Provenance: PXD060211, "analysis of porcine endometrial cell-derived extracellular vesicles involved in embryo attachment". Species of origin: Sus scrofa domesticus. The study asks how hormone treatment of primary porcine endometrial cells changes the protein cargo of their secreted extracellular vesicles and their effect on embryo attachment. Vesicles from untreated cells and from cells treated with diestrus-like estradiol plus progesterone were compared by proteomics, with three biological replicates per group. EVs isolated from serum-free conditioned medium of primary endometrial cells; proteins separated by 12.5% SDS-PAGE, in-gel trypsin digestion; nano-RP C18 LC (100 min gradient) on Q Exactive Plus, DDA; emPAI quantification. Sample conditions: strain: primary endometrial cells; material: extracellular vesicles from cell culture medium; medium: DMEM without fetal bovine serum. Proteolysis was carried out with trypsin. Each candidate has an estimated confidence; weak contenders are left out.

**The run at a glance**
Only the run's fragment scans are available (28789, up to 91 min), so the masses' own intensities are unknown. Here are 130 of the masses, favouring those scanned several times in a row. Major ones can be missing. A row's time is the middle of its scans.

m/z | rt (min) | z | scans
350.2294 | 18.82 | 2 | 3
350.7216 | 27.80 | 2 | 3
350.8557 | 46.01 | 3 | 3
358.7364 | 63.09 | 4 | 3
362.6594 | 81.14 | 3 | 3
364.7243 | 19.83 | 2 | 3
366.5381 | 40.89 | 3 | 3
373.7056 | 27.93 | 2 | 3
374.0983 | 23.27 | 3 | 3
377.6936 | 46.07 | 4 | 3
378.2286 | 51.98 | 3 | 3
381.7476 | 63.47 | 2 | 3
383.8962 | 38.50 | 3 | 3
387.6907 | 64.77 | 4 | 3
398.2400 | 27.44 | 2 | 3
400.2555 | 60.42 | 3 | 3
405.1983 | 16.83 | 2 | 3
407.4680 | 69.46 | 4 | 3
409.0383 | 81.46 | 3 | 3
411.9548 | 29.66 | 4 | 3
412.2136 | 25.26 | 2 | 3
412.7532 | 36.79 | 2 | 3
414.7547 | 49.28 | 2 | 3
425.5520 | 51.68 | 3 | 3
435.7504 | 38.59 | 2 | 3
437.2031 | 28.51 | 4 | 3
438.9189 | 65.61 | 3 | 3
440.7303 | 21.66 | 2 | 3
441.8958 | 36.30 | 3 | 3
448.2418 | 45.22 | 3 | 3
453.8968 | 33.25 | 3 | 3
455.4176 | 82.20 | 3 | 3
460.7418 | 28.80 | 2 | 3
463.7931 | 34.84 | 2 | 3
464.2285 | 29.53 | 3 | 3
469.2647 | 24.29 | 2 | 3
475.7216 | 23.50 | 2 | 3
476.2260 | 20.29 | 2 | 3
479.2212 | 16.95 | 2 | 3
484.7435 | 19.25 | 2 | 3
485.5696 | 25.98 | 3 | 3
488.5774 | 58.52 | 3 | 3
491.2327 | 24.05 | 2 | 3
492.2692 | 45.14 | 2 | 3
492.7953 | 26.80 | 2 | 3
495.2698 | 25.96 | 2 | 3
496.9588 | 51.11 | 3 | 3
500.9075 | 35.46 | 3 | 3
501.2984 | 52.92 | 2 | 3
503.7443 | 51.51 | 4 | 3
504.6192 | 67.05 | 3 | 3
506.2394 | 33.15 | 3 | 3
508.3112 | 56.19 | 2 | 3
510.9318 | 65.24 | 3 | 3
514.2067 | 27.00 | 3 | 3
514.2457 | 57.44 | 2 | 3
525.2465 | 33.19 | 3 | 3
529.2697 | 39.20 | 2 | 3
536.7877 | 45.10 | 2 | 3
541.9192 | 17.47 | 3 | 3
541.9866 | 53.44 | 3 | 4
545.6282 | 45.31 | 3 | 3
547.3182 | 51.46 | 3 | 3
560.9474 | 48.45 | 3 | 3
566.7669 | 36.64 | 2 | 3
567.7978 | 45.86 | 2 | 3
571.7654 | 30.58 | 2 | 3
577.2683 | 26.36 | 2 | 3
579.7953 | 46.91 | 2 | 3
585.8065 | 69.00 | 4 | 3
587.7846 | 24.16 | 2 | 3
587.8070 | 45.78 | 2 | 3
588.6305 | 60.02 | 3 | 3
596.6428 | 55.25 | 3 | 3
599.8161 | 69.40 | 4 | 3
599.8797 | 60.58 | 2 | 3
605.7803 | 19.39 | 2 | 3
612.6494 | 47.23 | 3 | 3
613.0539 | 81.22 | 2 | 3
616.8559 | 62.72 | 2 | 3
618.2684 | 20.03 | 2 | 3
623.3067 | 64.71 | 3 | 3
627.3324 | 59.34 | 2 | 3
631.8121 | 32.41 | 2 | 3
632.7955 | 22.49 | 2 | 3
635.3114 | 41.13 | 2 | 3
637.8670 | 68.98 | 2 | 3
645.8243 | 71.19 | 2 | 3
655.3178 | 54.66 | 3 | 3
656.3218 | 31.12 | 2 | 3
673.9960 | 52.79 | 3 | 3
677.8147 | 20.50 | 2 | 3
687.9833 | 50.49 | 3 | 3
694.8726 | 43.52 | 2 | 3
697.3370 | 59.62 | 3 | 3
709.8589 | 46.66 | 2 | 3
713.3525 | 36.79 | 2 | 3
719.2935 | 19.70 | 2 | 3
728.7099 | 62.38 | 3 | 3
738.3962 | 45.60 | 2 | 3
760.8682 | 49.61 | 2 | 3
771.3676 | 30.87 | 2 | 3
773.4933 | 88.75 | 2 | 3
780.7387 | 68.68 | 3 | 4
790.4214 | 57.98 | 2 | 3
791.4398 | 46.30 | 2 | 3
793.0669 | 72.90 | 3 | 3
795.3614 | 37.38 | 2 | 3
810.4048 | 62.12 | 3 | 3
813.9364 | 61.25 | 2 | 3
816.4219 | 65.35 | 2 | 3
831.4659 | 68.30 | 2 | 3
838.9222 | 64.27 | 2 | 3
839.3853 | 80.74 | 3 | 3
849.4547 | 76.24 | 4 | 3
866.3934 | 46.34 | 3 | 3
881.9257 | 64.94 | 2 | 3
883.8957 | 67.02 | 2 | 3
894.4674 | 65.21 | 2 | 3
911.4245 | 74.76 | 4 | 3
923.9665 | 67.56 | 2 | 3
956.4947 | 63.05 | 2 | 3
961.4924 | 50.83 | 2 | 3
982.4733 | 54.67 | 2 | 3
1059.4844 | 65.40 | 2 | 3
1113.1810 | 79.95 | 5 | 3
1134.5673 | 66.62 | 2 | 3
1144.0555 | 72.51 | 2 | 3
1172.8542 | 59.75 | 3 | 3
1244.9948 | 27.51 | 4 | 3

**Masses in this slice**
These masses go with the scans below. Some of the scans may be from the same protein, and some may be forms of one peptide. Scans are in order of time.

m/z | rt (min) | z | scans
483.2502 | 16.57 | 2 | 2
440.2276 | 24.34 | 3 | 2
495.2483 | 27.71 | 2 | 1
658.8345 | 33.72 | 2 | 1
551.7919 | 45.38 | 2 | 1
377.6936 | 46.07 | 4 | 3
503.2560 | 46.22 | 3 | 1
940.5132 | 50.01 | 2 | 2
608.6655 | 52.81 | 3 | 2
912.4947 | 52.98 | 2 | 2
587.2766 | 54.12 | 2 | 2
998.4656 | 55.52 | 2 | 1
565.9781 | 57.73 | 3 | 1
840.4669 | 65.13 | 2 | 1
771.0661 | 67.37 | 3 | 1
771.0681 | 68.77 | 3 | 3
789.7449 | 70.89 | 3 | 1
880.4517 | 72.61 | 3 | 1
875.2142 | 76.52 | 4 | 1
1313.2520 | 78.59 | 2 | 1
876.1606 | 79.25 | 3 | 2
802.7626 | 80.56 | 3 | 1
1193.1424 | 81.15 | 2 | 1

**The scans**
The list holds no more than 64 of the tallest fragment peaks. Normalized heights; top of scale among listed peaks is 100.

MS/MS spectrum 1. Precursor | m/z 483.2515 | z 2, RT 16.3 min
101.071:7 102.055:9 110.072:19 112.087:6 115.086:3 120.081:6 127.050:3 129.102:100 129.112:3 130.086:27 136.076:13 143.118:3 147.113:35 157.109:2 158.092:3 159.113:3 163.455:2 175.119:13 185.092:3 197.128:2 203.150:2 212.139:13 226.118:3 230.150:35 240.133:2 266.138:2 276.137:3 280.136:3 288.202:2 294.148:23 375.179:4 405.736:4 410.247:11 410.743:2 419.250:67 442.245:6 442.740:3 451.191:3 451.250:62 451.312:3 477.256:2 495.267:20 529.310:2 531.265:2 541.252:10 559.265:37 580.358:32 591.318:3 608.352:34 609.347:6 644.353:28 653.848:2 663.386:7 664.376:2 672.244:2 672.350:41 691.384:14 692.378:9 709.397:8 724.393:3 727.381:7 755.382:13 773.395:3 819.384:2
Possible peptides:
- RM[Oxidation]APSIM[Oxidation]K (0.95)
From: Syndecan binding protein (SDCBP, A0A4X1SNY0)
Assigned peaks: immonium R-NH3 at 112.09, y1-H2O at 129.10, a1 at 129.11, y1-NH3 at 130.09, y1 at 147.11, y2-CH4SO at 230.15, y2-H2O at 276.14, b5^2+ at 280.14, y2 at 294.15, b3 at 375.18, precursor-CH4SO^2+ at 451.25, b5-CH4SO at 495.27, b5-H2O at 541.25, b5 at 559.27, y5 at 591.32, b6-CH4SO at 608.35, a6 at 644.35, b6 at 672.35, b7-CH4SO at 755.38, b7 at 819.38

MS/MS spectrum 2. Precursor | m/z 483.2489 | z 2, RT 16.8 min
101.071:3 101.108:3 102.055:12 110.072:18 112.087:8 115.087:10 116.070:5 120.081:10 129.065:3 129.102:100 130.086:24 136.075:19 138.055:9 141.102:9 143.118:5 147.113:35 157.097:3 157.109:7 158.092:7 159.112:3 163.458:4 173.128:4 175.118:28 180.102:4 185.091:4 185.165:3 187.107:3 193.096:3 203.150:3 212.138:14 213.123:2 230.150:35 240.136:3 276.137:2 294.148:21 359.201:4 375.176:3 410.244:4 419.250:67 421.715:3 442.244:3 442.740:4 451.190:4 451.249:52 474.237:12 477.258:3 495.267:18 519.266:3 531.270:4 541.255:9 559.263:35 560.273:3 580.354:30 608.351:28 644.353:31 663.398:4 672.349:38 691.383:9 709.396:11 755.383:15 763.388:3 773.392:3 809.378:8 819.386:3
Same precursor as scan 1. The peaks in common include scan 1's b3, b5, b6, b7, y1 and y2.
Possible peptides:
- RM[Oxidation]APSIM[Oxidation]K (0.99)
From: Syndecan binding protein (SDCBP, A0A4X1SNY0)
Assigned peaks: immonium K at 101.11, immonium R-NH3 at 112.09, y1-H2O at 129.10, y1-NH3 at 130.09, y1 at 147.11, y2-CH4SO at 230.15, y2-H2O at 276.14, y2 at 294.15, b3 at 375.18, precursor-CH4SO^2+ at 451.25, precursor-H2O^2+ at 474.24, b5-CH4SO at 495.27, a5 at 531.27, b5-H2O at 541.26, b5 at 559.26, b6-CH4SO at 608.35, a6 at 644.35, b6 at 672.35, b7-CH4SO at 755.38, y7 at 809.38, b7 at 819.39

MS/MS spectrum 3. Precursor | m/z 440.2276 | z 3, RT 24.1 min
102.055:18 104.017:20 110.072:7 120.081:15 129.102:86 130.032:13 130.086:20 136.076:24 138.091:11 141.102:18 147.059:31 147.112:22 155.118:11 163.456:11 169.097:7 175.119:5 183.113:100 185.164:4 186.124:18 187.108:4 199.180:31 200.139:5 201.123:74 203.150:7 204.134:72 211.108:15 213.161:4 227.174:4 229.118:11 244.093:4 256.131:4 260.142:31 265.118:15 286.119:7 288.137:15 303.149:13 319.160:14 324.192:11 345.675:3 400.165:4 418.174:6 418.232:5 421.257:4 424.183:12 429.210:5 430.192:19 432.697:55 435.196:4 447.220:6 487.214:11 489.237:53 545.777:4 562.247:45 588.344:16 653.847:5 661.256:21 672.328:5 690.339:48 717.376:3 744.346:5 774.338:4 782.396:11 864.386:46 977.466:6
Possible peptides:
- EVILC[+71.0371]KDQDGK (0.90)
From: Syndecan binding protein (SDCBP, A0A4X1SNY0)
Assigned peaks: a1 at 102.06, y1-H2O at 129.10, y1-NH3 at 130.09, y1 at 147.11, int(VI-CO) at 185.16, y2-H2O at 186.12, y2-NH3 at 187.11, int(IL-CO) at 199.18, a2 at 201.12, y2 at 204.13, b2-H2O at 211.11, int(VI) at 213.16, int(IL) at 227.17, b2 at 229.12, int(DQ) at 244.09, int(LC[+71.0371]-CO) at 260.14, int(LC[+71.0371]) at 288.14, int(C[+71.0371]K) at 303.15, y3 at 319.16, b3-H2O at 324.19, y6^2+ at 345.68, int(C[+71.0371]KD) at 418.17, y7-NH3^2+ at 424.18, y4-H2O at 429.21, y4-NH3 at 430.19, y7^2+ at 432.70, y4 at 447.22, int(KDQD) at 487.21, y8^2+ at 489.24, y9^2+ at 545.78, y5 at 562.25, y6-H2O at 672.33, y6 at 690.34, y7 at 864.39, y8 at 977.47

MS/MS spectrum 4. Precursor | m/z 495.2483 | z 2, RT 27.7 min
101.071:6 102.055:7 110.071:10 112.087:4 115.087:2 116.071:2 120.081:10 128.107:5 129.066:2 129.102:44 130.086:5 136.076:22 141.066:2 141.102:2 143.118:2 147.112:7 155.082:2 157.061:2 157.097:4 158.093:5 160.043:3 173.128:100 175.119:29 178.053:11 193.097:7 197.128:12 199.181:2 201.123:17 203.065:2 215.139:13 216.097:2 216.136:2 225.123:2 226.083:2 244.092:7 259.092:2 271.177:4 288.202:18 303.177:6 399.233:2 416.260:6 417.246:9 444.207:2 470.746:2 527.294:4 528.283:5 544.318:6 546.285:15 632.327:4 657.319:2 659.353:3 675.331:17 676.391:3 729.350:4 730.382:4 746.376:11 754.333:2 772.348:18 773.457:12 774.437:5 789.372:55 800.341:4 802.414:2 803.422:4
Possible peptides:
- SLNEEEIR (0.99)
From: Syndecan binding protein (SDCBP, A0A4X1SNY0)
Assigned peaks: immonium E at 102.06, immonium R-NH3 at 112.09, y1-NH3 at 158.09, a2 at 173.13, y1 at 175.12, b2 at 201.12, int(NE-CO) at 216.10, int(NE-H2O) at 226.08, int(NE) at 244.09, int(EE) at 259.09, y2-NH3 at 271.18, y2 at 288.20, y3-H2O at 399.23, y3 at 417.25, b4 at 444.21, y4 at 546.29, y5-H2O at 657.32, y5 at 675.33, y6-NH3 at 772.35, y6 at 789.37

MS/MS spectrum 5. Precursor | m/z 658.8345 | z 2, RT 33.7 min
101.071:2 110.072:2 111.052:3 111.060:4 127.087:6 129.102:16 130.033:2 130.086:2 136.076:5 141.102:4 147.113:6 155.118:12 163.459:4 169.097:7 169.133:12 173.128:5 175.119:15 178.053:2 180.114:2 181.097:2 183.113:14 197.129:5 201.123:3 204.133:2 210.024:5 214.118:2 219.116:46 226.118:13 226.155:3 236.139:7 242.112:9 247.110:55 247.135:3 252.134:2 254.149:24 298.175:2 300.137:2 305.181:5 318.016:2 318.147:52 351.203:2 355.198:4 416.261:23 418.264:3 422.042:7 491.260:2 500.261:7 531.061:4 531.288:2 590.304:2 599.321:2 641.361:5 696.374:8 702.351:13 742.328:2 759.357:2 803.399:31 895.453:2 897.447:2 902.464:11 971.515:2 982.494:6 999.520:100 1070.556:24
Possible peptides:
- M[Oxidation]VAPVTGNDAGIR (0.99)
From: Syndecan binding protein (SDCBP, A0A4X1SNY0)
Assigned peaks: int(AP-CO) at 141.10, int(AP) at 169.10, int(PV-CO) at 169.13, int(VT-CO) at 173.13, y1 at 175.12, b2-CH4SO at 183.11, int(PV) at 197.13, int(VT) at 201.12, a2 at 219.12, b2 at 247.11, b3-CH4SO at 254.15, int(PVT) at 298.18, b3-H2O at 300.14, b3 at 318.15, b4-CH4SO at 351.20, int(PVTG) at 355.20, y4 at 416.26, y10-H2O^2+ at 491.26, y10^2+ at 500.26, y5 at 531.29, y7 at 702.35, y8 at 803.40, y9 at 902.46, y10-NH3 at 982.49, y10 at 999.52, y11 at 1070.56

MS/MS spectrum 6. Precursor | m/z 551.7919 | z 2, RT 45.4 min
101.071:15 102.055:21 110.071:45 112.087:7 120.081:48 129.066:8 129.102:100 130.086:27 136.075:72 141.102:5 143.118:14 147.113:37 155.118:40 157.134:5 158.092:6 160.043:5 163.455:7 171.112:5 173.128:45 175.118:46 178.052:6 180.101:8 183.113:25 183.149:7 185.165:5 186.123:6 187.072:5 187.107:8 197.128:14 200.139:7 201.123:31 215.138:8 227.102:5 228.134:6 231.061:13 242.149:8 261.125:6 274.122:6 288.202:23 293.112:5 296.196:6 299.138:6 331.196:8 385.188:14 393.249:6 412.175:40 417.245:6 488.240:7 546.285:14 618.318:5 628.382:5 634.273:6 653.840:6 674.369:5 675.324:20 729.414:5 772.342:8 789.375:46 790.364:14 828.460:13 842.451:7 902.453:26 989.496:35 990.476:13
Compared with scan 4, the neutral mass is about 113.09 Da heavier. Recurring here: that scan's y1, y2, y3, y4, y5 and y6.
Possible peptides:
- LSLNEEEIR (0.99)
From: Syndecan binding protein (SDCBP, A0A4X1SNY0)
Assigned peaks: immonium E at 102.06, immonium R-NH3 at 112.09, y1-NH3 at 158.09, a2 at 173.13, y1 at 175.12, b2-H2O at 183.11, b2 at 201.12, y2 at 288.20, b3-H2O at 296.20, y3 at 417.25, y4 at 546.29, y5 at 675.32, y6-NH3 at 772.34, y6 at 789.38, y7 at 902.45, y8 at 989.50

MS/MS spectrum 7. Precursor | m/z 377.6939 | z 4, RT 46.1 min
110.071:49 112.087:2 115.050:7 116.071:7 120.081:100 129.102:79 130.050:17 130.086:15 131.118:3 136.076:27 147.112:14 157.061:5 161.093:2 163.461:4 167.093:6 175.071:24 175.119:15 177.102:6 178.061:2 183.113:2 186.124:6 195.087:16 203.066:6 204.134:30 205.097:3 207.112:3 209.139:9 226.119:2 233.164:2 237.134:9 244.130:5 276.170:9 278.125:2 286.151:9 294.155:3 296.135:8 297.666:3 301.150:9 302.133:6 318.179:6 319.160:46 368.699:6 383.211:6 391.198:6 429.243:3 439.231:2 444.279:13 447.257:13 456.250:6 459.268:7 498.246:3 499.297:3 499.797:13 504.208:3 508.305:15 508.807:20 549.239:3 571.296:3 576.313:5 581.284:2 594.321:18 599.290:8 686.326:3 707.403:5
Possible peptides:
- DSTGHVGFIFKN[Deamidated]GK (0.99)
From: Syndecan binding protein (SDCBP, A0A4X1SNY0)
Assigned peaks: immonium H at 110.07, immonium F at 120.08, y1-H2O at 129.10, y1-NH3 at 130.09, y1 at 147.11, int(GH-CO) at 167.09, a2 at 175.07, int(GF-CO) at 177.10, y2-H2O at 186.12, int(GH) at 195.09, b2 at 203.07, y2 at 204.13, int(GF) at 205.10, int(HV-CO) at 209.14, int(HV) at 237.13, int(KN[Deamidated]) at 244.13, int(FK) at 276.17, int(TGH-H2O) at 278.13, int(GHV) at 294.16, int(TGH) at 296.14, y5^2+ at 297.67, y3-H2O at 301.15, y3-NH3 at 302.13, int(GFI) at 318.18, y3 at 319.16, y10^3+ at 383.21, int(FKN[Deamidated]) at 391.20, y4-H2O at 429.24, y4 at 447.26, y8^2+ at 456.25, y5 at 594.32, y6 at 707.40

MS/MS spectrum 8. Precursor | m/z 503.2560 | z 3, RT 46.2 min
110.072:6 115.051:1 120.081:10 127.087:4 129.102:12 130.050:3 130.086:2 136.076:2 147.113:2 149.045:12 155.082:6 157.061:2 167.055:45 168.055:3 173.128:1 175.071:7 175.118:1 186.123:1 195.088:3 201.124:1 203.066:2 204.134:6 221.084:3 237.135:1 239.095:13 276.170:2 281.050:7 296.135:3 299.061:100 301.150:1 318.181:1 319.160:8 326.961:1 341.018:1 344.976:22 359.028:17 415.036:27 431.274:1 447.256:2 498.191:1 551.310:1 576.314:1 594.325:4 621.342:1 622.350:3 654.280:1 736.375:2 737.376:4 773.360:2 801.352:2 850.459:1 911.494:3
The same neutral mass as scan 7, in a different charge state and at about the same time. Shared peaks include scan 7's b2, y1, y2, y3, y4 and y5.
Possible peptides:
- DSTGHVGFIFKN[Deamidated]GK (0.98)
From: Syndecan binding protein (SDCBP, A0A4X1SNY0)
Assigned peaks: immonium H at 110.07, immonium F at 120.08, y1-H2O at 129.10, y1-NH3 at 130.09, y1 at 147.11, a2 at 175.07, y2-H2O at 186.12, b2 at 203.07, y2 at 204.13, y3-H2O at 301.15, y3 at 319.16, y4 at 447.26, b5 at 498.19, y5 at 594.33, b7 at 654.28, a8 at 773.36, b8 at 801.35, y8 at 911.49

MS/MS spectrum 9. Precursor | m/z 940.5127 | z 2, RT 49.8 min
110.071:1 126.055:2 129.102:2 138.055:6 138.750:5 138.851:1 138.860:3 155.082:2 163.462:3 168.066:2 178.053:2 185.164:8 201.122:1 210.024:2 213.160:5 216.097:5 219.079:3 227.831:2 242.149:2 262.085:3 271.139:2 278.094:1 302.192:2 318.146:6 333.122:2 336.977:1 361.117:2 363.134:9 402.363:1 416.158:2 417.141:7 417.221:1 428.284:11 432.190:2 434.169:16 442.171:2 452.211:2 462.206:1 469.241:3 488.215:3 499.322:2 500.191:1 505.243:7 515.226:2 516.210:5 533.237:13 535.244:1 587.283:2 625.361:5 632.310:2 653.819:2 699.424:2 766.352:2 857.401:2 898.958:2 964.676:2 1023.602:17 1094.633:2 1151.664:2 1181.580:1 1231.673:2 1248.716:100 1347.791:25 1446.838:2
Possible peptides:
- TNM[Oxidation]AVVPGAPVQGLVARPS (0.99)
From: Syndecan binding protein (SDCBP, A0A4X1SNY0)
Assigned peaks: int(PG) at 155.08, int(LV-CO) at 185.16, int(LV) at 213.16, b2 at 216.10, int(M[Oxidation]A) at 219.08, int(NM[Oxidation]) at 262.09, int(M[Oxidation]AV) at 318.15, int(NM[Oxidation]A) at 333.12, b3 at 363.13, b4-H2O at 416.16, b4-NH3 at 417.14, int(M[Oxidation]AVV) at 417.22, int(NM[Oxidation]AV) at 432.19, b4 at 434.17, b5-CH4SO at 469.24, a5 at 505.24, b5-H2O at 515.23, b5-NH3 at 516.21, b5 at 533.24, y6-NH3 at 625.36, b6 at 632.31, y7 at 699.42, y10 at 1023.60, y11 at 1094.63, y12 at 1151.66, b12 at 1181.58, y13-NH3 at 1231.67, y13 at 1248.72, y14 at 1347.79, y15 at 1446.84

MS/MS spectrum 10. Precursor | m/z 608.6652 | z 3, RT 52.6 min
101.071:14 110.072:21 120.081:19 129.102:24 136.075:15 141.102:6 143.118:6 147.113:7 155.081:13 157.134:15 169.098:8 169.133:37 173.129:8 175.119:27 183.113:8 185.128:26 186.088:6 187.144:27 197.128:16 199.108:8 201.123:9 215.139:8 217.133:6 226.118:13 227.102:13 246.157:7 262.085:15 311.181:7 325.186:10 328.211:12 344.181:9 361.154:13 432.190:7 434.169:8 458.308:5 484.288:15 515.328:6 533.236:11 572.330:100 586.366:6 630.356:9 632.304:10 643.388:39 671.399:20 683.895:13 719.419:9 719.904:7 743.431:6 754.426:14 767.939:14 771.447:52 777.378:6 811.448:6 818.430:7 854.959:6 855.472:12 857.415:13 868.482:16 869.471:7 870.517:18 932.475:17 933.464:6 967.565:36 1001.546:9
Possible peptides:
- TNM[Oxidation]AVVPGAPVQGQLVAR (0.99)
From: a variant or close relative of Syndecan binding protein (SDCBP, A0A4X1SNY0)
Assigned peaks: immonium Q at 101.07, y1 at 175.12, int(PGA) at 226.12, y2 at 246.16, int(PVQ) at 325.19, int(NM[Oxidation]AV) at 432.19, b4 at 434.17, y4 at 458.31, y9^2+ at 484.29, b5 at 533.24, y5 at 586.37, b6 at 632.30, y6 at 643.39, y7-NH3 at 754.43, y7 at 771.45, b9 at 857.42, y8 at 870.52, y9 at 967.57

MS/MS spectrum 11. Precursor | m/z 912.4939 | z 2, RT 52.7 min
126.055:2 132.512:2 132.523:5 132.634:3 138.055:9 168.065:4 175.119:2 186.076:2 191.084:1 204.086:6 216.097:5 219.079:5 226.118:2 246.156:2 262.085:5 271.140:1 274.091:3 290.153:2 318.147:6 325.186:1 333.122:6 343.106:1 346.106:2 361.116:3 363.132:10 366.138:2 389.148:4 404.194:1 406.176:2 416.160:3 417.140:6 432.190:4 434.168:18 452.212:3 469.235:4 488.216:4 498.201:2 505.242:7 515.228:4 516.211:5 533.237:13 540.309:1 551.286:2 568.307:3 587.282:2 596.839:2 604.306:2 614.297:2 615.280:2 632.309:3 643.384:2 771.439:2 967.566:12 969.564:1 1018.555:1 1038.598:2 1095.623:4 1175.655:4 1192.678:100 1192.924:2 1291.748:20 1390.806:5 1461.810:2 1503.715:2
Same neutral mass as scan 10, in a different charge state and at about the same time. Recurring here: that scan's b4, b5, b6, y1, y2, y6, y7 and y9.
Possible peptides:
- TNM[Oxidation]AVVPGAPVQGQLVAR (0.99)
From: a variant or close relative of Syndecan binding protein (SDCBP, A0A4X1SNY0)
Assigned peaks: y1 at 175.12, int(M[Oxidation]A-CO) at 191.08, b2 at 216.10, int(M[Oxidation]A) at 219.08, int(PGA) at 226.12, y2 at 246.16, int(NM[Oxidation]) at 262.09, int(M[Oxidation]AV) at 318.15, int(PVQ) at 325.19, int(NM[Oxidation]A) at 333.12, b3-NH3 at 346.11, b3 at 363.13, a4 at 406.18, b4-H2O at 416.16, b4-NH3 at 417.14, int(NM[Oxidation]AV) at 432.19, b4 at 434.17, a5 at 505.24, b5-H2O at 515.23, b5-NH3 at 516.21, b5 at 533.24, b6-CH4SO at 568.31, y12^2+ at 596.84, a6 at 604.31, b6-H2O at 614.30, b6-NH3 at 615.28, b6 at 632.31, y6 at 643.38, y7 at 771.44, y9 at 967.57, y10 at 1038.60, y11 at 1095.62, y12-NH3 at 1175.66, y12 at 1192.68, y13 at 1291.75, y14 at 1390.81

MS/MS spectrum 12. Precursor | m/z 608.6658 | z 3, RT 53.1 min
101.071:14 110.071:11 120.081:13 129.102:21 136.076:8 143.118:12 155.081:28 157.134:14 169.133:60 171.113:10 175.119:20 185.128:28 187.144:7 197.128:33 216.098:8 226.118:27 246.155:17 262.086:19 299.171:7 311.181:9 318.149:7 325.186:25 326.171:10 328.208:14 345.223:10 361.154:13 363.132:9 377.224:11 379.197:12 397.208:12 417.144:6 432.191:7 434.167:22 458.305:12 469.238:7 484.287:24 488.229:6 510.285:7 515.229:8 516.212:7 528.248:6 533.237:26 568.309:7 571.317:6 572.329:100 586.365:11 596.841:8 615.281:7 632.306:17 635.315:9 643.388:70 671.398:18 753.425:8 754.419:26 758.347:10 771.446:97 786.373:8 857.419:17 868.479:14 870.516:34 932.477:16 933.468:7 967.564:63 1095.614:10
Same precursor as scan 10. The peaks in common include scan 10's y2, y4, y5, y6, y7, y8, y9 and y9^2+.
Possible peptides:
- TNM[Oxidation]AVVPGAPVQGQLVAR (0.99)
From: a variant or close relative of Syndecan binding protein (SDCBP, A0A4X1SNY0)
Assigned peaks: immonium Q at 101.07, int(AV-CO) at 143.12, int(PG) at 155.08, int(VP-CO) at 169.13, int(AV) at 171.11, y1 at 175.12, int(VP) at 197.13, b2 at 216.10, int(PGA) at 226.12, y2 at 246.16, int(NM[Oxidation]) at 262.09, int(GQL) at 299.17, int(M[Oxidation]AV) at 318.15, int(PVQ) at 325.19, y3 at 345.22, b3 at 363.13, b4-NH3 at 417.14, int(NM[Oxidation]AV) at 432.19, b4 at 434.17, y4 at 458.31, b5-CH4SO at 469.24, y9^2+ at 484.29, b5-H2O at 515.23, b5-NH3 at 516.21, b5 at 533.24, b6-CH4SO at 568.31, y5 at 586.37, y12^2+ at 596.84, b6-NH3 at 615.28, b6 at 632.31, y6 at 643.39, y7-NH3 at 754.42, y7 at 771.45, b8 at 786.37, b9 at 857.42, y8 at 870.52, y9 at 967.56, y11 at 1095.61

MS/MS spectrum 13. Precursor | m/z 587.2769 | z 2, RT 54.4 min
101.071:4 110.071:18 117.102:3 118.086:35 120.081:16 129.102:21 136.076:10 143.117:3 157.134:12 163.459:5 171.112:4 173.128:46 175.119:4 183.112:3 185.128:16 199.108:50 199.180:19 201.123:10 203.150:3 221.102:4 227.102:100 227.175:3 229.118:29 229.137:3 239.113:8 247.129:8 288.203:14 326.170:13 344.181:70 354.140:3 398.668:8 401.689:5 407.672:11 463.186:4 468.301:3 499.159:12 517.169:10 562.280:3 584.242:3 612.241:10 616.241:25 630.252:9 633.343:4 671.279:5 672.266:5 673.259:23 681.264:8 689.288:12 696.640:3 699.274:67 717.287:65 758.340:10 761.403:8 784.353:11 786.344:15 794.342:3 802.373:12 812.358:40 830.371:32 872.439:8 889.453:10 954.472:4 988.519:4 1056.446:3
Possible peptides:
- SLM[Oxidation]DH[Oxidation]TIPEV (0.90)
From: Syndecan binding protein (SDCBP, A0A4X1SNY0)
Assigned peaks: immonium H at 110.07, y1 at 118.09, a2 at 173.13, b2-H2O at 183.11, int(PE-CO) at 199.11, b2 at 201.12, int(PE) at 227.10, y2-H2O at 229.12, y2 at 247.13, y3-H2O at 326.17, y3 at 344.18, b4 at 463.19, int(M[Oxidation]DH[Oxidation]T) at 517.17, b5 at 616.24, a6 at 689.29, b6-H2O at 699.27, b6 at 717.29, a7 at 802.37, b7-H2O at 812.36, b7 at 830.37

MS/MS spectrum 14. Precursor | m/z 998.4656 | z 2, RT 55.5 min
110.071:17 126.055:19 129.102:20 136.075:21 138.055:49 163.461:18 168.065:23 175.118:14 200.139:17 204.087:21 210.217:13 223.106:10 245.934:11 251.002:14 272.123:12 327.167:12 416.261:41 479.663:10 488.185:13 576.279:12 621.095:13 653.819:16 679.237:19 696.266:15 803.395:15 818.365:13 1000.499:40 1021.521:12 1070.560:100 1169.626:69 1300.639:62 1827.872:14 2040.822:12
Compared with scan 5, this peptide measures about 679.26 Da heavier. The peaks in common include that scan's y1, y4, y8 and y11.
Possible peptides:
- PSSM[Oxidation]NYMVAPVTGNDAGIR (0.85)
From: Syndecan binding protein (SDCBP, A0A4X1SNY0)
Assigned peaks: immonium Y at 136.08, y1 at 175.12, b3 at 272.12, y4 at 416.26, b6-NH3 at 679.24, b6 at 696.27, y8 at 803.40, y11 at 1070.56, y12 at 1169.63

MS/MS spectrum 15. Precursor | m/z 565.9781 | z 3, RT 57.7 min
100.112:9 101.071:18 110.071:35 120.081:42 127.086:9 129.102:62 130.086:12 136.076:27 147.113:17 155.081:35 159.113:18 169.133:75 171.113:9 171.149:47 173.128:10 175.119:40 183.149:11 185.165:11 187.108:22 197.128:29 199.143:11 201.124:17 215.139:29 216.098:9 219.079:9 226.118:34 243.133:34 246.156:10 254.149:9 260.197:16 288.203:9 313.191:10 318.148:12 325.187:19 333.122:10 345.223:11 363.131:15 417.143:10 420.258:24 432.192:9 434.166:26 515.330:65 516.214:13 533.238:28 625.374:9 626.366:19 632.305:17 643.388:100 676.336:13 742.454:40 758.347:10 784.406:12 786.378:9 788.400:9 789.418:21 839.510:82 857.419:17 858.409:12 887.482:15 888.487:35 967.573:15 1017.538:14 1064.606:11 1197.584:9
Relative to scan 9, the neutral mass is about 184.10 Da lighter. Shared peaks include scan 9's b2, b3, b4, b5 and b6. Shifted by that mass: that scan's y7 to 515.33 (y5 here), y10 to 839.51 (y8 here), y12 to 967.57 (y10 here), y13 to 1064.61 (y11 here).
Possible peptides:
- TNM[Oxidation]AVVPGAPVQGLVAR (0.99)
From: Syndecan binding protein (SDCBP, A0A4X1SNY0)
Assigned peaks: immonium Q at 101.07, int(PG-CO) at 127.09, int(PG) at 155.08, int(VP-CO) at 169.13, int(AV) at 171.11, int(VV-CO) at 171.15, y1 at 175.12, int(VP) at 197.13, int(VV) at 199.14, b2 at 216.10, int(M[Oxidation]A) at 219.08, int(PGA) at 226.12, y2 at 246.16, int(VPG) at 254.15, int(M[Oxidation]AV) at 318.15, int(PVQ) at 325.19, int(NM[Oxidation]A) at 333.12, y3 at 345.22, b3 at 363.13, b4-NH3 at 417.14, y8^2+ at 420.26, int(NM[Oxidation]AV) at 432.19, b4 at 434.17, y5 at 515.33, b5-NH3 at 516.21, b5 at 533.24, y6-NH3 at 626.37, b6 at 632.31, y6 at 643.39, y7 at 742.45, b8 at 786.38, y16-NH3^2+ at 789.42, y8 at 839.51, b9 at 857.42, y10 at 967.57, y11 at 1064.61

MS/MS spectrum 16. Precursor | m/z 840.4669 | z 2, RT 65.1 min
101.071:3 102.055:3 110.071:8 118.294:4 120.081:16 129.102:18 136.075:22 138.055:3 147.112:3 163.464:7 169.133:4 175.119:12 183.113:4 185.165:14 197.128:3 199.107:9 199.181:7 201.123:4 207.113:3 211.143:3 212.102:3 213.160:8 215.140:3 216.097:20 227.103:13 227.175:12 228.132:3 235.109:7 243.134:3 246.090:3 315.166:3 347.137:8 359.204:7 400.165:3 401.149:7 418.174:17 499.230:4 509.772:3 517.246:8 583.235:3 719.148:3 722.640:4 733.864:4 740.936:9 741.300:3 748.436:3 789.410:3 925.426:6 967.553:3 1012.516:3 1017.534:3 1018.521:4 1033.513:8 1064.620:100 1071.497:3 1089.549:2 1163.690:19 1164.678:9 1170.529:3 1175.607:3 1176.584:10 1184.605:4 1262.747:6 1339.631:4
Against scan 15, the neutral mass is about 15.99 Da lighter. Shared peaks include scan 15's b2, y1, y10 and y11. Shifted by that mass: scan 15's b3 to 347.14, b4 to 418.17, b5 to 517.25.
Possible peptides:
- TNMAVVPGAPVQGLVAR (0.90)
From: Syndecan binding protein (SDCBP, A0A4X1SNY0)
Assigned peaks: immonium Q at 101.07, int(VP-CO) at 169.13, y1 at 175.12, int(LV-CO) at 185.17, int(VP) at 197.13, int(LV) at 213.16, b2 at 216.10, int(VQ) at 228.13, int(NM) at 246.09, b3 at 347.14, b4-H2O at 400.17, b4-NH3 at 401.15, b4 at 418.17, b5-H2O at 499.23, b5 at 517.25, y10 at 967.55, y11 at 1064.62, y12 at 1163.69, y13 at 1262.75

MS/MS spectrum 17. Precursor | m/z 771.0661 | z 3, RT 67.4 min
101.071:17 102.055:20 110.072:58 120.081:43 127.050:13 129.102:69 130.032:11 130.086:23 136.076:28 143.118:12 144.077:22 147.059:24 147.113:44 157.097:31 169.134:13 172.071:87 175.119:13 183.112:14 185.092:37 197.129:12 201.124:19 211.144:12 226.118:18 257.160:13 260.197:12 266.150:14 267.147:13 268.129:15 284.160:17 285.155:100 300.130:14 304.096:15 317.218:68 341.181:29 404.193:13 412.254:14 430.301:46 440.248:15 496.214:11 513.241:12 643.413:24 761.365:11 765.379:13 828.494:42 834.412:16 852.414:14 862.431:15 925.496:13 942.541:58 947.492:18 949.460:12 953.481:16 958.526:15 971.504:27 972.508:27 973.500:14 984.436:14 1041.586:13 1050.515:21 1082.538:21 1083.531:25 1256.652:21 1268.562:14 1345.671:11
Possible peptides:
- NGLLTEHSIC[+71.0371]EVNGQNVIGLK selected as M+2 (0.65)
- NGLLTEHSIC[+71.0371]EVN[+0.9840]GQNVIGLK selected as M+1 (0.20)
From: Syndecan binding protein (SDCBP, A0A4X1SNY0)
Assigned peaks under the best match: immonium Q at 101.07, immonium E at 102.06, immonium H at 110.07, y1-H2O at 129.10, y1-NH3 at 130.09, a2 at 144.08, y1 at 147.11, b2 at 172.07, int(SI-H2O) at 183.11, int(SI) at 201.12, a3 at 257.16, y2 at 260.20, b3-H2O at 267.15, b3-NH3 at 268.13, b3 at 285.16, int(NGQ) at 300.13, int(C[+71.0371]E) at 304.10, y3 at 317.22, y4 at 430.30, y6 at 643.41, y8 at 828.49, b8-H2O at 834.41, b8 at 852.41, y9 at 942.54, b9-H2O at 947.49

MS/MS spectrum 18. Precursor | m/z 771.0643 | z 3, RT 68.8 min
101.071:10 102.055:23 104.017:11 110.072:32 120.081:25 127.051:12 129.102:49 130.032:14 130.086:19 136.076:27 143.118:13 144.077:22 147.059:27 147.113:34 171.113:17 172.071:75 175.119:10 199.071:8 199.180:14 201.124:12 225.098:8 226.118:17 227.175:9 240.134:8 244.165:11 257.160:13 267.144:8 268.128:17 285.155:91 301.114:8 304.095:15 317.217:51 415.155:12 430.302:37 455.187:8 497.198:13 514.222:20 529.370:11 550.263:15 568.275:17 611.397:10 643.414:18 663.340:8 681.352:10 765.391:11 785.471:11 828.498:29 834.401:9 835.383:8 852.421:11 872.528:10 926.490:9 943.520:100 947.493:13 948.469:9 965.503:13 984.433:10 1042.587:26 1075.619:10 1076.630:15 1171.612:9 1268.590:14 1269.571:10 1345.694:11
Possible peptides:
- NGLLTEHSIC[+71.0371]EVN[+0.9840]GQNVIGLK selected as M+1 (0.90)
From: Syndecan binding protein (SDCBP, A0A4X1SNY0)
Assigned peaks: immonium Q at 101.07, immonium E at 102.06, immonium H at 110.07, y1-H2O at 129.10, y1-NH3 at 130.09, int(GL-CO) at 143.12, a2 at 144.08, y1 at 147.11, int(GL) at 171.11, b2 at 172.07, int(LL-CO) at 199.18, int(SI) at 201.12, int(HS) at 225.10, int(LL) at 227.18, a3 at 257.16, b3-H2O at 267.14, b3-NH3 at 268.13, b3 at 285.16, int(N[+0.9840]GQ) at 301.11, int(C[+71.0371]E) at 304.10, y3 at 317.22, int(N[+0.9840]GQN) at 415.16, y4 at 430.30, int(TEHS) at 455.19, y5 at 529.37, y6 at 643.41, b7 at 765.39, y8 at 828.50, b8 at 852.42, y9-NH3 at 926.49, y9 at 943.52, b9-H2O at 947.49, b9-NH3 at 948.47, b9 at 965.50, y10 at 1042.59, b11 at 1268.59

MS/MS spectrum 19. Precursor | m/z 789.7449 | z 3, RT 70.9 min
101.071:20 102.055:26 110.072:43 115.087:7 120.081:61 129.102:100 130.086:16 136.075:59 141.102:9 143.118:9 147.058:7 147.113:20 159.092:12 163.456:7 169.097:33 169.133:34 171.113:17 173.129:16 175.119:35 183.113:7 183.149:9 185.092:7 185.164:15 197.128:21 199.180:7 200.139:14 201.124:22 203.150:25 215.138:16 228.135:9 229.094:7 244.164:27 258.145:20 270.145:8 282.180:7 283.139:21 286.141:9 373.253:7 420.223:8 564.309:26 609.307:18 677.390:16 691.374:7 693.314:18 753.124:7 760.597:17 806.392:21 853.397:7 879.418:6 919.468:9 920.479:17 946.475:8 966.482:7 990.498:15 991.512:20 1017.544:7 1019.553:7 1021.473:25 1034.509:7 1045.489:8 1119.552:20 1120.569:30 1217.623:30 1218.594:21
Possible peptides:
- PANPAILSEASVPVSQDGNLYPK (0.90)
From: Syndecan binding protein (SDCBP, A0A4X1SNY0)
Assigned peaks: immonium Q at 101.07, immonium E at 102.06, y1-H2O at 129.10, y1-NH3 at 130.09, immonium Y at 136.08, a2 at 141.10, y1 at 147.11, b2 at 169.10, y2 at 244.16, int(ASV) at 258.15, int(PAI) at 282.18, b3 at 283.14, b6 at 564.31, y11^2+ at 609.31, b7 at 677.39, y6 at 691.37, y7 at 806.39, b11-NH3 at 1034.51, y10 at 1120.57, y11 at 1217.62

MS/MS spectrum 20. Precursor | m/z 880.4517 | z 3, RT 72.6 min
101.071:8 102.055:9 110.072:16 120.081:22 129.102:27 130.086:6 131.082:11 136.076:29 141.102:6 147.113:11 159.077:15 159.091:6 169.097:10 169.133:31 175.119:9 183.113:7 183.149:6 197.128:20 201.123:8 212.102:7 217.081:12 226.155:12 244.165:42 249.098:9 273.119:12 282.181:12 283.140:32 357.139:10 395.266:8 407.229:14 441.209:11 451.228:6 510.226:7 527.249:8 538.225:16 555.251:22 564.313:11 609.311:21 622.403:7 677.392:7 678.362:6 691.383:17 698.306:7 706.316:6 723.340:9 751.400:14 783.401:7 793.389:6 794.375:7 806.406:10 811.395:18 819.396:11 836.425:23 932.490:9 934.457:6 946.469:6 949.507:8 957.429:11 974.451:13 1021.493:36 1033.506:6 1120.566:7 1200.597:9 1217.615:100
Relative to scan 19, this peptide measures about 272.12 Da heavier. Shared peaks include that scan's y1, y2, y6, y7, y10, y11 and y11^2+. Shifted by that mass: that scan's b2 to 441.21 (b5 here), b3 to 555.25 (b6 here), b6 to 836.43 (b9 here), b7 to 949.51 (b10 here).
Possible peptides:
- SANPANPAILSEASVPVSQDGNLYPK (0.99)
From: Syndecan binding protein (SDCBP, A0A4X1SNY0)
Assigned peaks: immonium Q at 101.07, immonium E at 102.06, y1-H2O at 129.10, y1-NH3 at 130.09, a2 at 131.08, immonium Y at 136.08, int(PA-CO) at 141.10, y1 at 147.11, b2 at 159.08, int(PA) at 169.10, int(VP-CO) at 169.13, int(LS-H2O) at 183.11, int(VP) at 197.13, int(LS) at 201.12, int(NP) at 212.10, int(SE) at 217.08, y2-H2O at 226.16, y2 at 244.17, b3 at 273.12, int(PAI) at 282.18, int(ANP) at 283.14, int(PAIL) at 395.27, y3 at 407.23, b5 at 441.21, int(PANPA) at 451.23, int(PVSQD) at 527.25, b6-NH3 at 538.23, b6 at 555.25, int(PANPAI) at 564.31, y11^2+ at 609.31, y6 at 691.38, b8-NH3 at 706.32, b8 at 723.34, y15-H2O^2+ at 793.39, y7 at 806.41, b9-NH3 at 819.40, b9 at 836.43, b10-NH3 at 932.49, y8 at 934.46, b10 at 949.51, y9 at 1021.49, y10 at 1120.57, y11-NH3 at 1200.60, y11 at 1217.62

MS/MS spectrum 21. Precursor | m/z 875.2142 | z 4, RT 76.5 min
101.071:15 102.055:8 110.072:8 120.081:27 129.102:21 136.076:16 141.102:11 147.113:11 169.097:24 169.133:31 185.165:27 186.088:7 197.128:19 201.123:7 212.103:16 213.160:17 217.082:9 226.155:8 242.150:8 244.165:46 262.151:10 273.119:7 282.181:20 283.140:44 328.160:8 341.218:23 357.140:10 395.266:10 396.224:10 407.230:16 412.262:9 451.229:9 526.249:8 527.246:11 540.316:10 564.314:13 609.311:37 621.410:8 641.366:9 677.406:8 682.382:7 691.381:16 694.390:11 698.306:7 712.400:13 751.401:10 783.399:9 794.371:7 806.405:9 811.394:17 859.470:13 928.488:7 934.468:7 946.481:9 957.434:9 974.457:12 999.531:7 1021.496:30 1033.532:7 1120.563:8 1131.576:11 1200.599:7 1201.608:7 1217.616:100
Against scan 20, the neutral mass is about 858.49 Da heavier. The peaks in common include scan 20's y3, y6, y7, y8, y9, y10, y11 and y11^2+.
Possible peptides:
- VIQAQTAFSANPANPAILSEASVPVSQDGNLYPK (0.90)
From: Syndecan binding protein (SDCBP, A0A4X1SNY0)
Assigned peaks: immonium Q at 101.07, immonium E at 102.06, immonium F at 120.08, y1-H2O at 129.10, immonium Y at 136.08, int(PA-CO) at 141.10, y1 at 147.11, int(PA) at 169.10, int(VP-CO) at 169.13, a2 at 185.17, int(AN) at 186.09, int(VP) at 197.13, int(LS) at 201.12, int(NP) at 212.10, b2 at 213.16, int(SE) at 217.08, y2-H2O at 226.16, int(IQ) at 242.15, y2 at 244.17, int(SAN) at 273.12, int(PAI) at 282.18, int(ANP) at 283.14, int(QAQ) at 328.16, b3 at 341.22, int(PAIL) at 395.27, int(NPAI) at 396.22, y3 at 407.23, int(PANPA) at 451.23, int(PVSQD) at 527.25, b5 at 540.32, int(PANPAI) at 564.31, y11^2+ at 609.31, b6 at 641.37, y6 at 691.38, b7-H2O at 694.39, b7 at 712.40, y7 at 806.41, b8 at 859.47, b9-H2O at 928.49, y8 at 934.47, b10-H2O at 999.53, y9 at 1021.50, y10 at 1120.56, b11 at 1131.58, y11-NH3 at 1200.60, y11-NH3 13C at 1201.61, y11 at 1217.62

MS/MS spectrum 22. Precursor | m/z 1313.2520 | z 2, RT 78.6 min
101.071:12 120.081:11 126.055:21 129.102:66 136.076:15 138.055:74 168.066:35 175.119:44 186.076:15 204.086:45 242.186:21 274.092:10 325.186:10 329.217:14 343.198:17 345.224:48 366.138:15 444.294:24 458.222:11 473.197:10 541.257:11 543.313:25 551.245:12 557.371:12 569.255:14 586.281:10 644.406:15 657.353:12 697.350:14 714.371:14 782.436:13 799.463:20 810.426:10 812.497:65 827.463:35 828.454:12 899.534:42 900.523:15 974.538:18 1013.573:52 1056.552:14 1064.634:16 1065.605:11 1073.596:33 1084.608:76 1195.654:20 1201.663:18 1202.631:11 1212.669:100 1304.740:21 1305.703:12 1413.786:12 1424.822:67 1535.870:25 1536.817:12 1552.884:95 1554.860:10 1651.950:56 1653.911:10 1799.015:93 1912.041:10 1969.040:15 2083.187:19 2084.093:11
Possible peptides:
- LKSVDNGIFVQLVQANSPASLVGLR (0.90)
From: Syndecan binding protein (SDCBP, A0A4X1SNY0)
Assigned peaks: immonium Q at 101.07, immonium F at 120.08, y1 at 175.12, b2 at 242.19, b3 at 329.22, y3 at 345.22, y4 at 444.29, b5 at 543.31, y5 at 557.37, y6 at 644.41, b6 at 657.35, b7-NH3 at 697.35, b7 at 714.37, a8 at 799.46, b8-NH3 at 810.43, y8 at 812.50, b8 at 827.46, y9 at 899.53, b9 at 974.54, y10 at 1013.57, b10 at 1073.60, y11 at 1084.61, y12-NH3 at 1195.65, b11 at 1201.66, y12 at 1212.67, precursor-NH3^2+ at 1304.74, y14 at 1424.82, y15-NH3 at 1535.87, y15 at 1552.88, y16 at 1651.95, y17 at 1799.02, y20 at 2083.19

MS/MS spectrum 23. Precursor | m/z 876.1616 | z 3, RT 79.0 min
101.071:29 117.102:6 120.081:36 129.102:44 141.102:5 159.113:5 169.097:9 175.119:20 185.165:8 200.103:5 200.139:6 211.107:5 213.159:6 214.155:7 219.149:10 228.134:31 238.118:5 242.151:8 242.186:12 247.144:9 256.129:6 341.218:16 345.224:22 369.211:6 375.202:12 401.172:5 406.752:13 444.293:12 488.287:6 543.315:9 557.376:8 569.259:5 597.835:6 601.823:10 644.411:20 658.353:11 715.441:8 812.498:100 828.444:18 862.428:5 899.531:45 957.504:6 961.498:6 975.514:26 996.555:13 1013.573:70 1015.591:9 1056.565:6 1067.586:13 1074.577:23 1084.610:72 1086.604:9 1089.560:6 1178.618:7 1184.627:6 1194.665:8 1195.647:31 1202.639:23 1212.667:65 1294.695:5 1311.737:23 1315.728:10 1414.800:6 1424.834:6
Relative to scan 22, the neutral mass is about 0.97 Da heavier. The peaks in common include scan 22's y5, y6, y8, y9, y10, y11, y12 and y14. Moved by the same mass: scan 22's b8 to 828.44, b9 to 975.51, b10 to 1074.58, b11 to 1202.64.
Possible peptides:
- LKSVDN[Deamidated]GIFVQLVQANSPASLVGLR (0.95)
From: Syndecan binding protein (SDCBP, A0A4X1SNY0)
Assigned peaks: immonium Q at 101.07, immonium F at 120.08, int(PA-CO) at 141.10, int(PA) at 169.10, y1 at 175.12, int(LV-CO) at 185.17, int(QA) at 200.10, int(VQ-CO) at 200.14, int(LV) at 213.16, int(QL-CO) at 214.16, int(FV-CO) at 219.15, int(VQ) at 228.13, int(SPA-H2O) at 238.12, int(QL) at 242.15, b2 at 242.19, int(FV) at 247.14, int(SPA) at 256.13, int(VQL) at 341.22, y3 at 345.22, int(PASL) at 369.21, int(FVQ) at 375.20, y8^2+ at 406.75, y4 at 444.29, int(IFVQ) at 488.29, b5 at 543.32, y5 at 557.38, y12-H2O^2+ at 597.84, b11^2+ at 601.82, y6 at 644.41, y7 at 715.44, y8 at 812.50, b8 at 828.44, y9 at 899.53, b9-H2O at 957.50, b9 at 975.51, y10-NH3 at 996.56, y10 at 1013.57, b10-H2O at 1056.57, y11-NH3 at 1067.59, b10 at 1074.58, y11 at 1084.61, b11-H2O at 1184.63, y12-H2O at 1194.67, y12-NH3 at 1195.65, b11 at 1202.64, y12 at 1212.67, y13 at 1311.74, b12 at 1315.73, b13 at 1414.80, y14 at 1424.83

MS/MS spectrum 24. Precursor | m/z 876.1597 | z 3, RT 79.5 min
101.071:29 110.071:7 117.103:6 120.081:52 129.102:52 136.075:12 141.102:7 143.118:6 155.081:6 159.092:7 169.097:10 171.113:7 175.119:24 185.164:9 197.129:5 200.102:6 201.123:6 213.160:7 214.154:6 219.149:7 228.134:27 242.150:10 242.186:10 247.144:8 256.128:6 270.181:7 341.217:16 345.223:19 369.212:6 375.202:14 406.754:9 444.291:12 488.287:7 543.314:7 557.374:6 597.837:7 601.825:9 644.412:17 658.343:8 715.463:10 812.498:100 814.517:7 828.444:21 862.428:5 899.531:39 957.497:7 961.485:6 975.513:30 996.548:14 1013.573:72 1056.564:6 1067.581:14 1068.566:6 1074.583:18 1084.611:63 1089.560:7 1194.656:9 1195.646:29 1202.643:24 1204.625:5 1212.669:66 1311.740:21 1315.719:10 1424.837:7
The same precursor as scan 23. Recurring here: that scan's y6, y8, y8^2+, y9, y10, y11, y12 and y13.
Possible peptides:
- LKSVDN[Deamidated]GIFVQLVQANSPASLVGLR (0.98)
From: Syndecan binding protein (SDCBP, A0A4X1SNY0)
Assigned peaks: immonium Q at 101.07, immonium F at 120.08, int(PA-CO) at 141.10, int(GI-CO) at 143.12, int(PA) at 169.10, int(GI) at 171.11, y1 at 175.12, int(LV-CO) at 185.16, int(QA) at 200.10, int(SL) at 201.12, int(LV) at 213.16, int(QL-CO) at 214.15, int(FV-CO) at 219.15, int(VQ) at 228.13, int(QL) at 242.15, b2 at 242.19, int(FV) at 247.14, int(SPA) at 256.13, int(LVG) at 270.18, int(VQL) at 341.22, y3 at 345.22, int(PASL) at 369.21, int(FVQ) at 375.20, y8^2+ at 406.75, y4 at 444.29, int(IFVQ) at 488.29, b5 at 543.31, y5 at 557.37, y12-H2O^2+ at 597.84, b11^2+ at 601.83, y6 at 644.41, b6 at 658.34, y8 at 812.50, b8 at 828.44, y9 at 899.53, b9-H2O at 957.50, b9 at 975.51, y10-NH3 at 996.55, y10 at 1013.57, b10-H2O at 1056.56, y11-NH3 at 1067.58, b10 at 1074.58, y11 at 1084.61, y12-H2O at 1194.66, y12-NH3 at 1195.65, b11 at 1202.64, y12 at 1212.67, y13 at 1311.74, b12 at 1315.72

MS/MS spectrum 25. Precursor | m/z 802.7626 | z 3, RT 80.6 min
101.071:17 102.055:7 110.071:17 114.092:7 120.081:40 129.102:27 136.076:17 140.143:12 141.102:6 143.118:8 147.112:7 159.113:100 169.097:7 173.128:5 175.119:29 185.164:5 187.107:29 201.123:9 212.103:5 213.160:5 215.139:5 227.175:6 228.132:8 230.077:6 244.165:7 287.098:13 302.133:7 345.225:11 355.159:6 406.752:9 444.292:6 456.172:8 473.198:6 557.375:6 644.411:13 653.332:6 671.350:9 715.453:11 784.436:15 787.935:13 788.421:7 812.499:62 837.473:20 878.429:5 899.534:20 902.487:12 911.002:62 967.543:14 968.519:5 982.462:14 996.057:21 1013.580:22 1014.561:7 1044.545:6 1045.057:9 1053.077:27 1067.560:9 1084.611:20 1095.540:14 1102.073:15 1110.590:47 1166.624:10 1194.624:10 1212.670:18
Possible peptides: unidentified

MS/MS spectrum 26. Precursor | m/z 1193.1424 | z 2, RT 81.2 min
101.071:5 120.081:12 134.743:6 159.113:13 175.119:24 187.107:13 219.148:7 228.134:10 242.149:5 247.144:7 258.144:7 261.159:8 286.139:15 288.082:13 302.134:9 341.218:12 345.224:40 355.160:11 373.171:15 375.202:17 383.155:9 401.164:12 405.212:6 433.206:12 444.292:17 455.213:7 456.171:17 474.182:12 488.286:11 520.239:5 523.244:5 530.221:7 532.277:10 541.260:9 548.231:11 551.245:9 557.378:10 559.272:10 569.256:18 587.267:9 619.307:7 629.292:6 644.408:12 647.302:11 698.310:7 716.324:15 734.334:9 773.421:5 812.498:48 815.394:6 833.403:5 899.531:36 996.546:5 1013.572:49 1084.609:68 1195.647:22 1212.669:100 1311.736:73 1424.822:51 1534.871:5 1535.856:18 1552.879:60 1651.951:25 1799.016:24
Relative to scan 24, this peptide measures about 241.19 Da lighter. Recurring here: that scan's y5, y6, y8, y9, y10, y11, y12 and y13. Shifted by that mass: scan 24's b5 to 302.13 (b3 here), b8 to 587.27 (b6 here), b9 to 734.33 (b7 here), b10 to 833.40 (b8 here).
Possible peptides:
- SVDN[Deamidated]GIFVQLVQANSPASLVGLR (0.98)
From: Syndecan binding protein (SDCBP, A0A4X1SNY0)
Assigned peaks: immonium Q at 101.07, immonium F at 120.08, a2 at 159.11, y1 at 175.12, b2 at 187.11, int(FV-CO) at 219.15, int(VQ) at 228.13, int(QL) at 242.15, int(FV) at 247.14, int(IF) at 261.16, int(N[Deamidated]GI) at 286.14, int(DN[Deamidated]G) at 288.08, b3 at 302.13, int(VQL) at 341.22, y3 at 345.22, int(FVQ) at 375.20, int(DN[Deamidated]GI) at 401.16, int(N[Deamidated]GIF) at 433.21, y4 at 444.29, b5-H2O at 456.17, b5 at 474.18, int(IFVQ) at 488.29, y5 at 557.38, a6 at 559.27, b6-H2O at 569.26, b6 at 587.27, y6 at 644.41, b7-H2O at 716.32, b7 at 734.33, y8 at 812.50, b8-H2O at 815.39, b8 at 833.40, y9 at 899.53, y10-NH3 at 996.55, y10 at 1013.57, y11 at 1084.61, y12-NH3 at 1195.65, y12 at 1212.67, y13 at 1311.74, y14 at 1424.82, y15-H2O at 1534.87, y15-NH3 at 1535.86, y15 at 1552.88, y16 at 1651.95, y17 at 1799.02

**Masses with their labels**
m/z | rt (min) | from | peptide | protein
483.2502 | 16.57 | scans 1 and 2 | RM[Oxidation]APSIM[Oxidation]K | SDCBP
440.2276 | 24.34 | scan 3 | EVILC[+71.0371]KDQDGK | SDCBP
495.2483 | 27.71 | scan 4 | SLNEEEIR | SDCBP
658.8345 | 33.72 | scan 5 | M[Oxidation]VAPVTGNDAGIR | SDCBP
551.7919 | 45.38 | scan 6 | LSLNEEEIR | SDCBP
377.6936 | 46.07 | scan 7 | DSTGHVGFIFKN[Deamidated]GK | SDCBP
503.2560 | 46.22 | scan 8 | DSTGHVGFIFKN[Deamidated]GK | SDCBP
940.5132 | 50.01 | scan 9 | TNM[Oxidation]AVVPGAPVQGLVARPS | SDCBP
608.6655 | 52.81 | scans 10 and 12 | TNM[Oxidation]AVVPGAPVQGQLVAR | a variant or close relative of SDCBP
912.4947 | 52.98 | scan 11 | TNM[Oxidation]AVVPGAPVQGQLVAR | a variant or close relative of SDCBP
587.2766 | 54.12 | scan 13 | SLM[Oxidation]DH[Oxidation]TIPEV | SDCBP
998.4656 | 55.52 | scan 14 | PSSM[Oxidation]NYMVAPVTGNDAGIR | SDCBP
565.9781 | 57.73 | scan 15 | TNM[Oxidation]AVVPGAPVQGLVAR | SDCBP
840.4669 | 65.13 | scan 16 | TNMAVVPGAPVQGLVAR | SDCBP
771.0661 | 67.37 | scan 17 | NGLLTEHSIC[+71.0371]EVNGQNVIGLK selected as M+2 (uncertain) | SDCBP
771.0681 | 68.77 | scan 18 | NGLLTEHSIC[+71.0371]EVN[+0.9840]GQNVIGLK selected as M+1 | SDCBP
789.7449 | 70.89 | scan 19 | PANPAILSEASVPVSQDGNLYPK | SDCBP
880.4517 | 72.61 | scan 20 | SANPANPAILSEASVPVSQDGNLYPK | SDCBP
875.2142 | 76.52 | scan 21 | VIQAQTAFSANPANPAILSEASVPVSQDGNLYPK | SDCBP
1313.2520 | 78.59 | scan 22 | LKSVDNGIFVQLVQANSPASLVGLR | SDCBP
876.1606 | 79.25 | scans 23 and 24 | LKSVDN[Deamidated]GIFVQLVQANSPASLVGLR | SDCBP
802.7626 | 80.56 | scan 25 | unknown | -
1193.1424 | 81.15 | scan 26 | SVDN[Deamidated]GIFVQLVQANSPASLVGLR | SDCBP

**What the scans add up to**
- Scans 1, 2, 3, 4, 5, 6, 7, 8, 9, 10, 11, 12, 13, 14, 15, 16, 17, 18, 19, 20, 21, 22, 23, 24 and 26: 17 peptides of Syndecan binding protein (SDCBP, A0A4X1SNY0) or of its close relatives.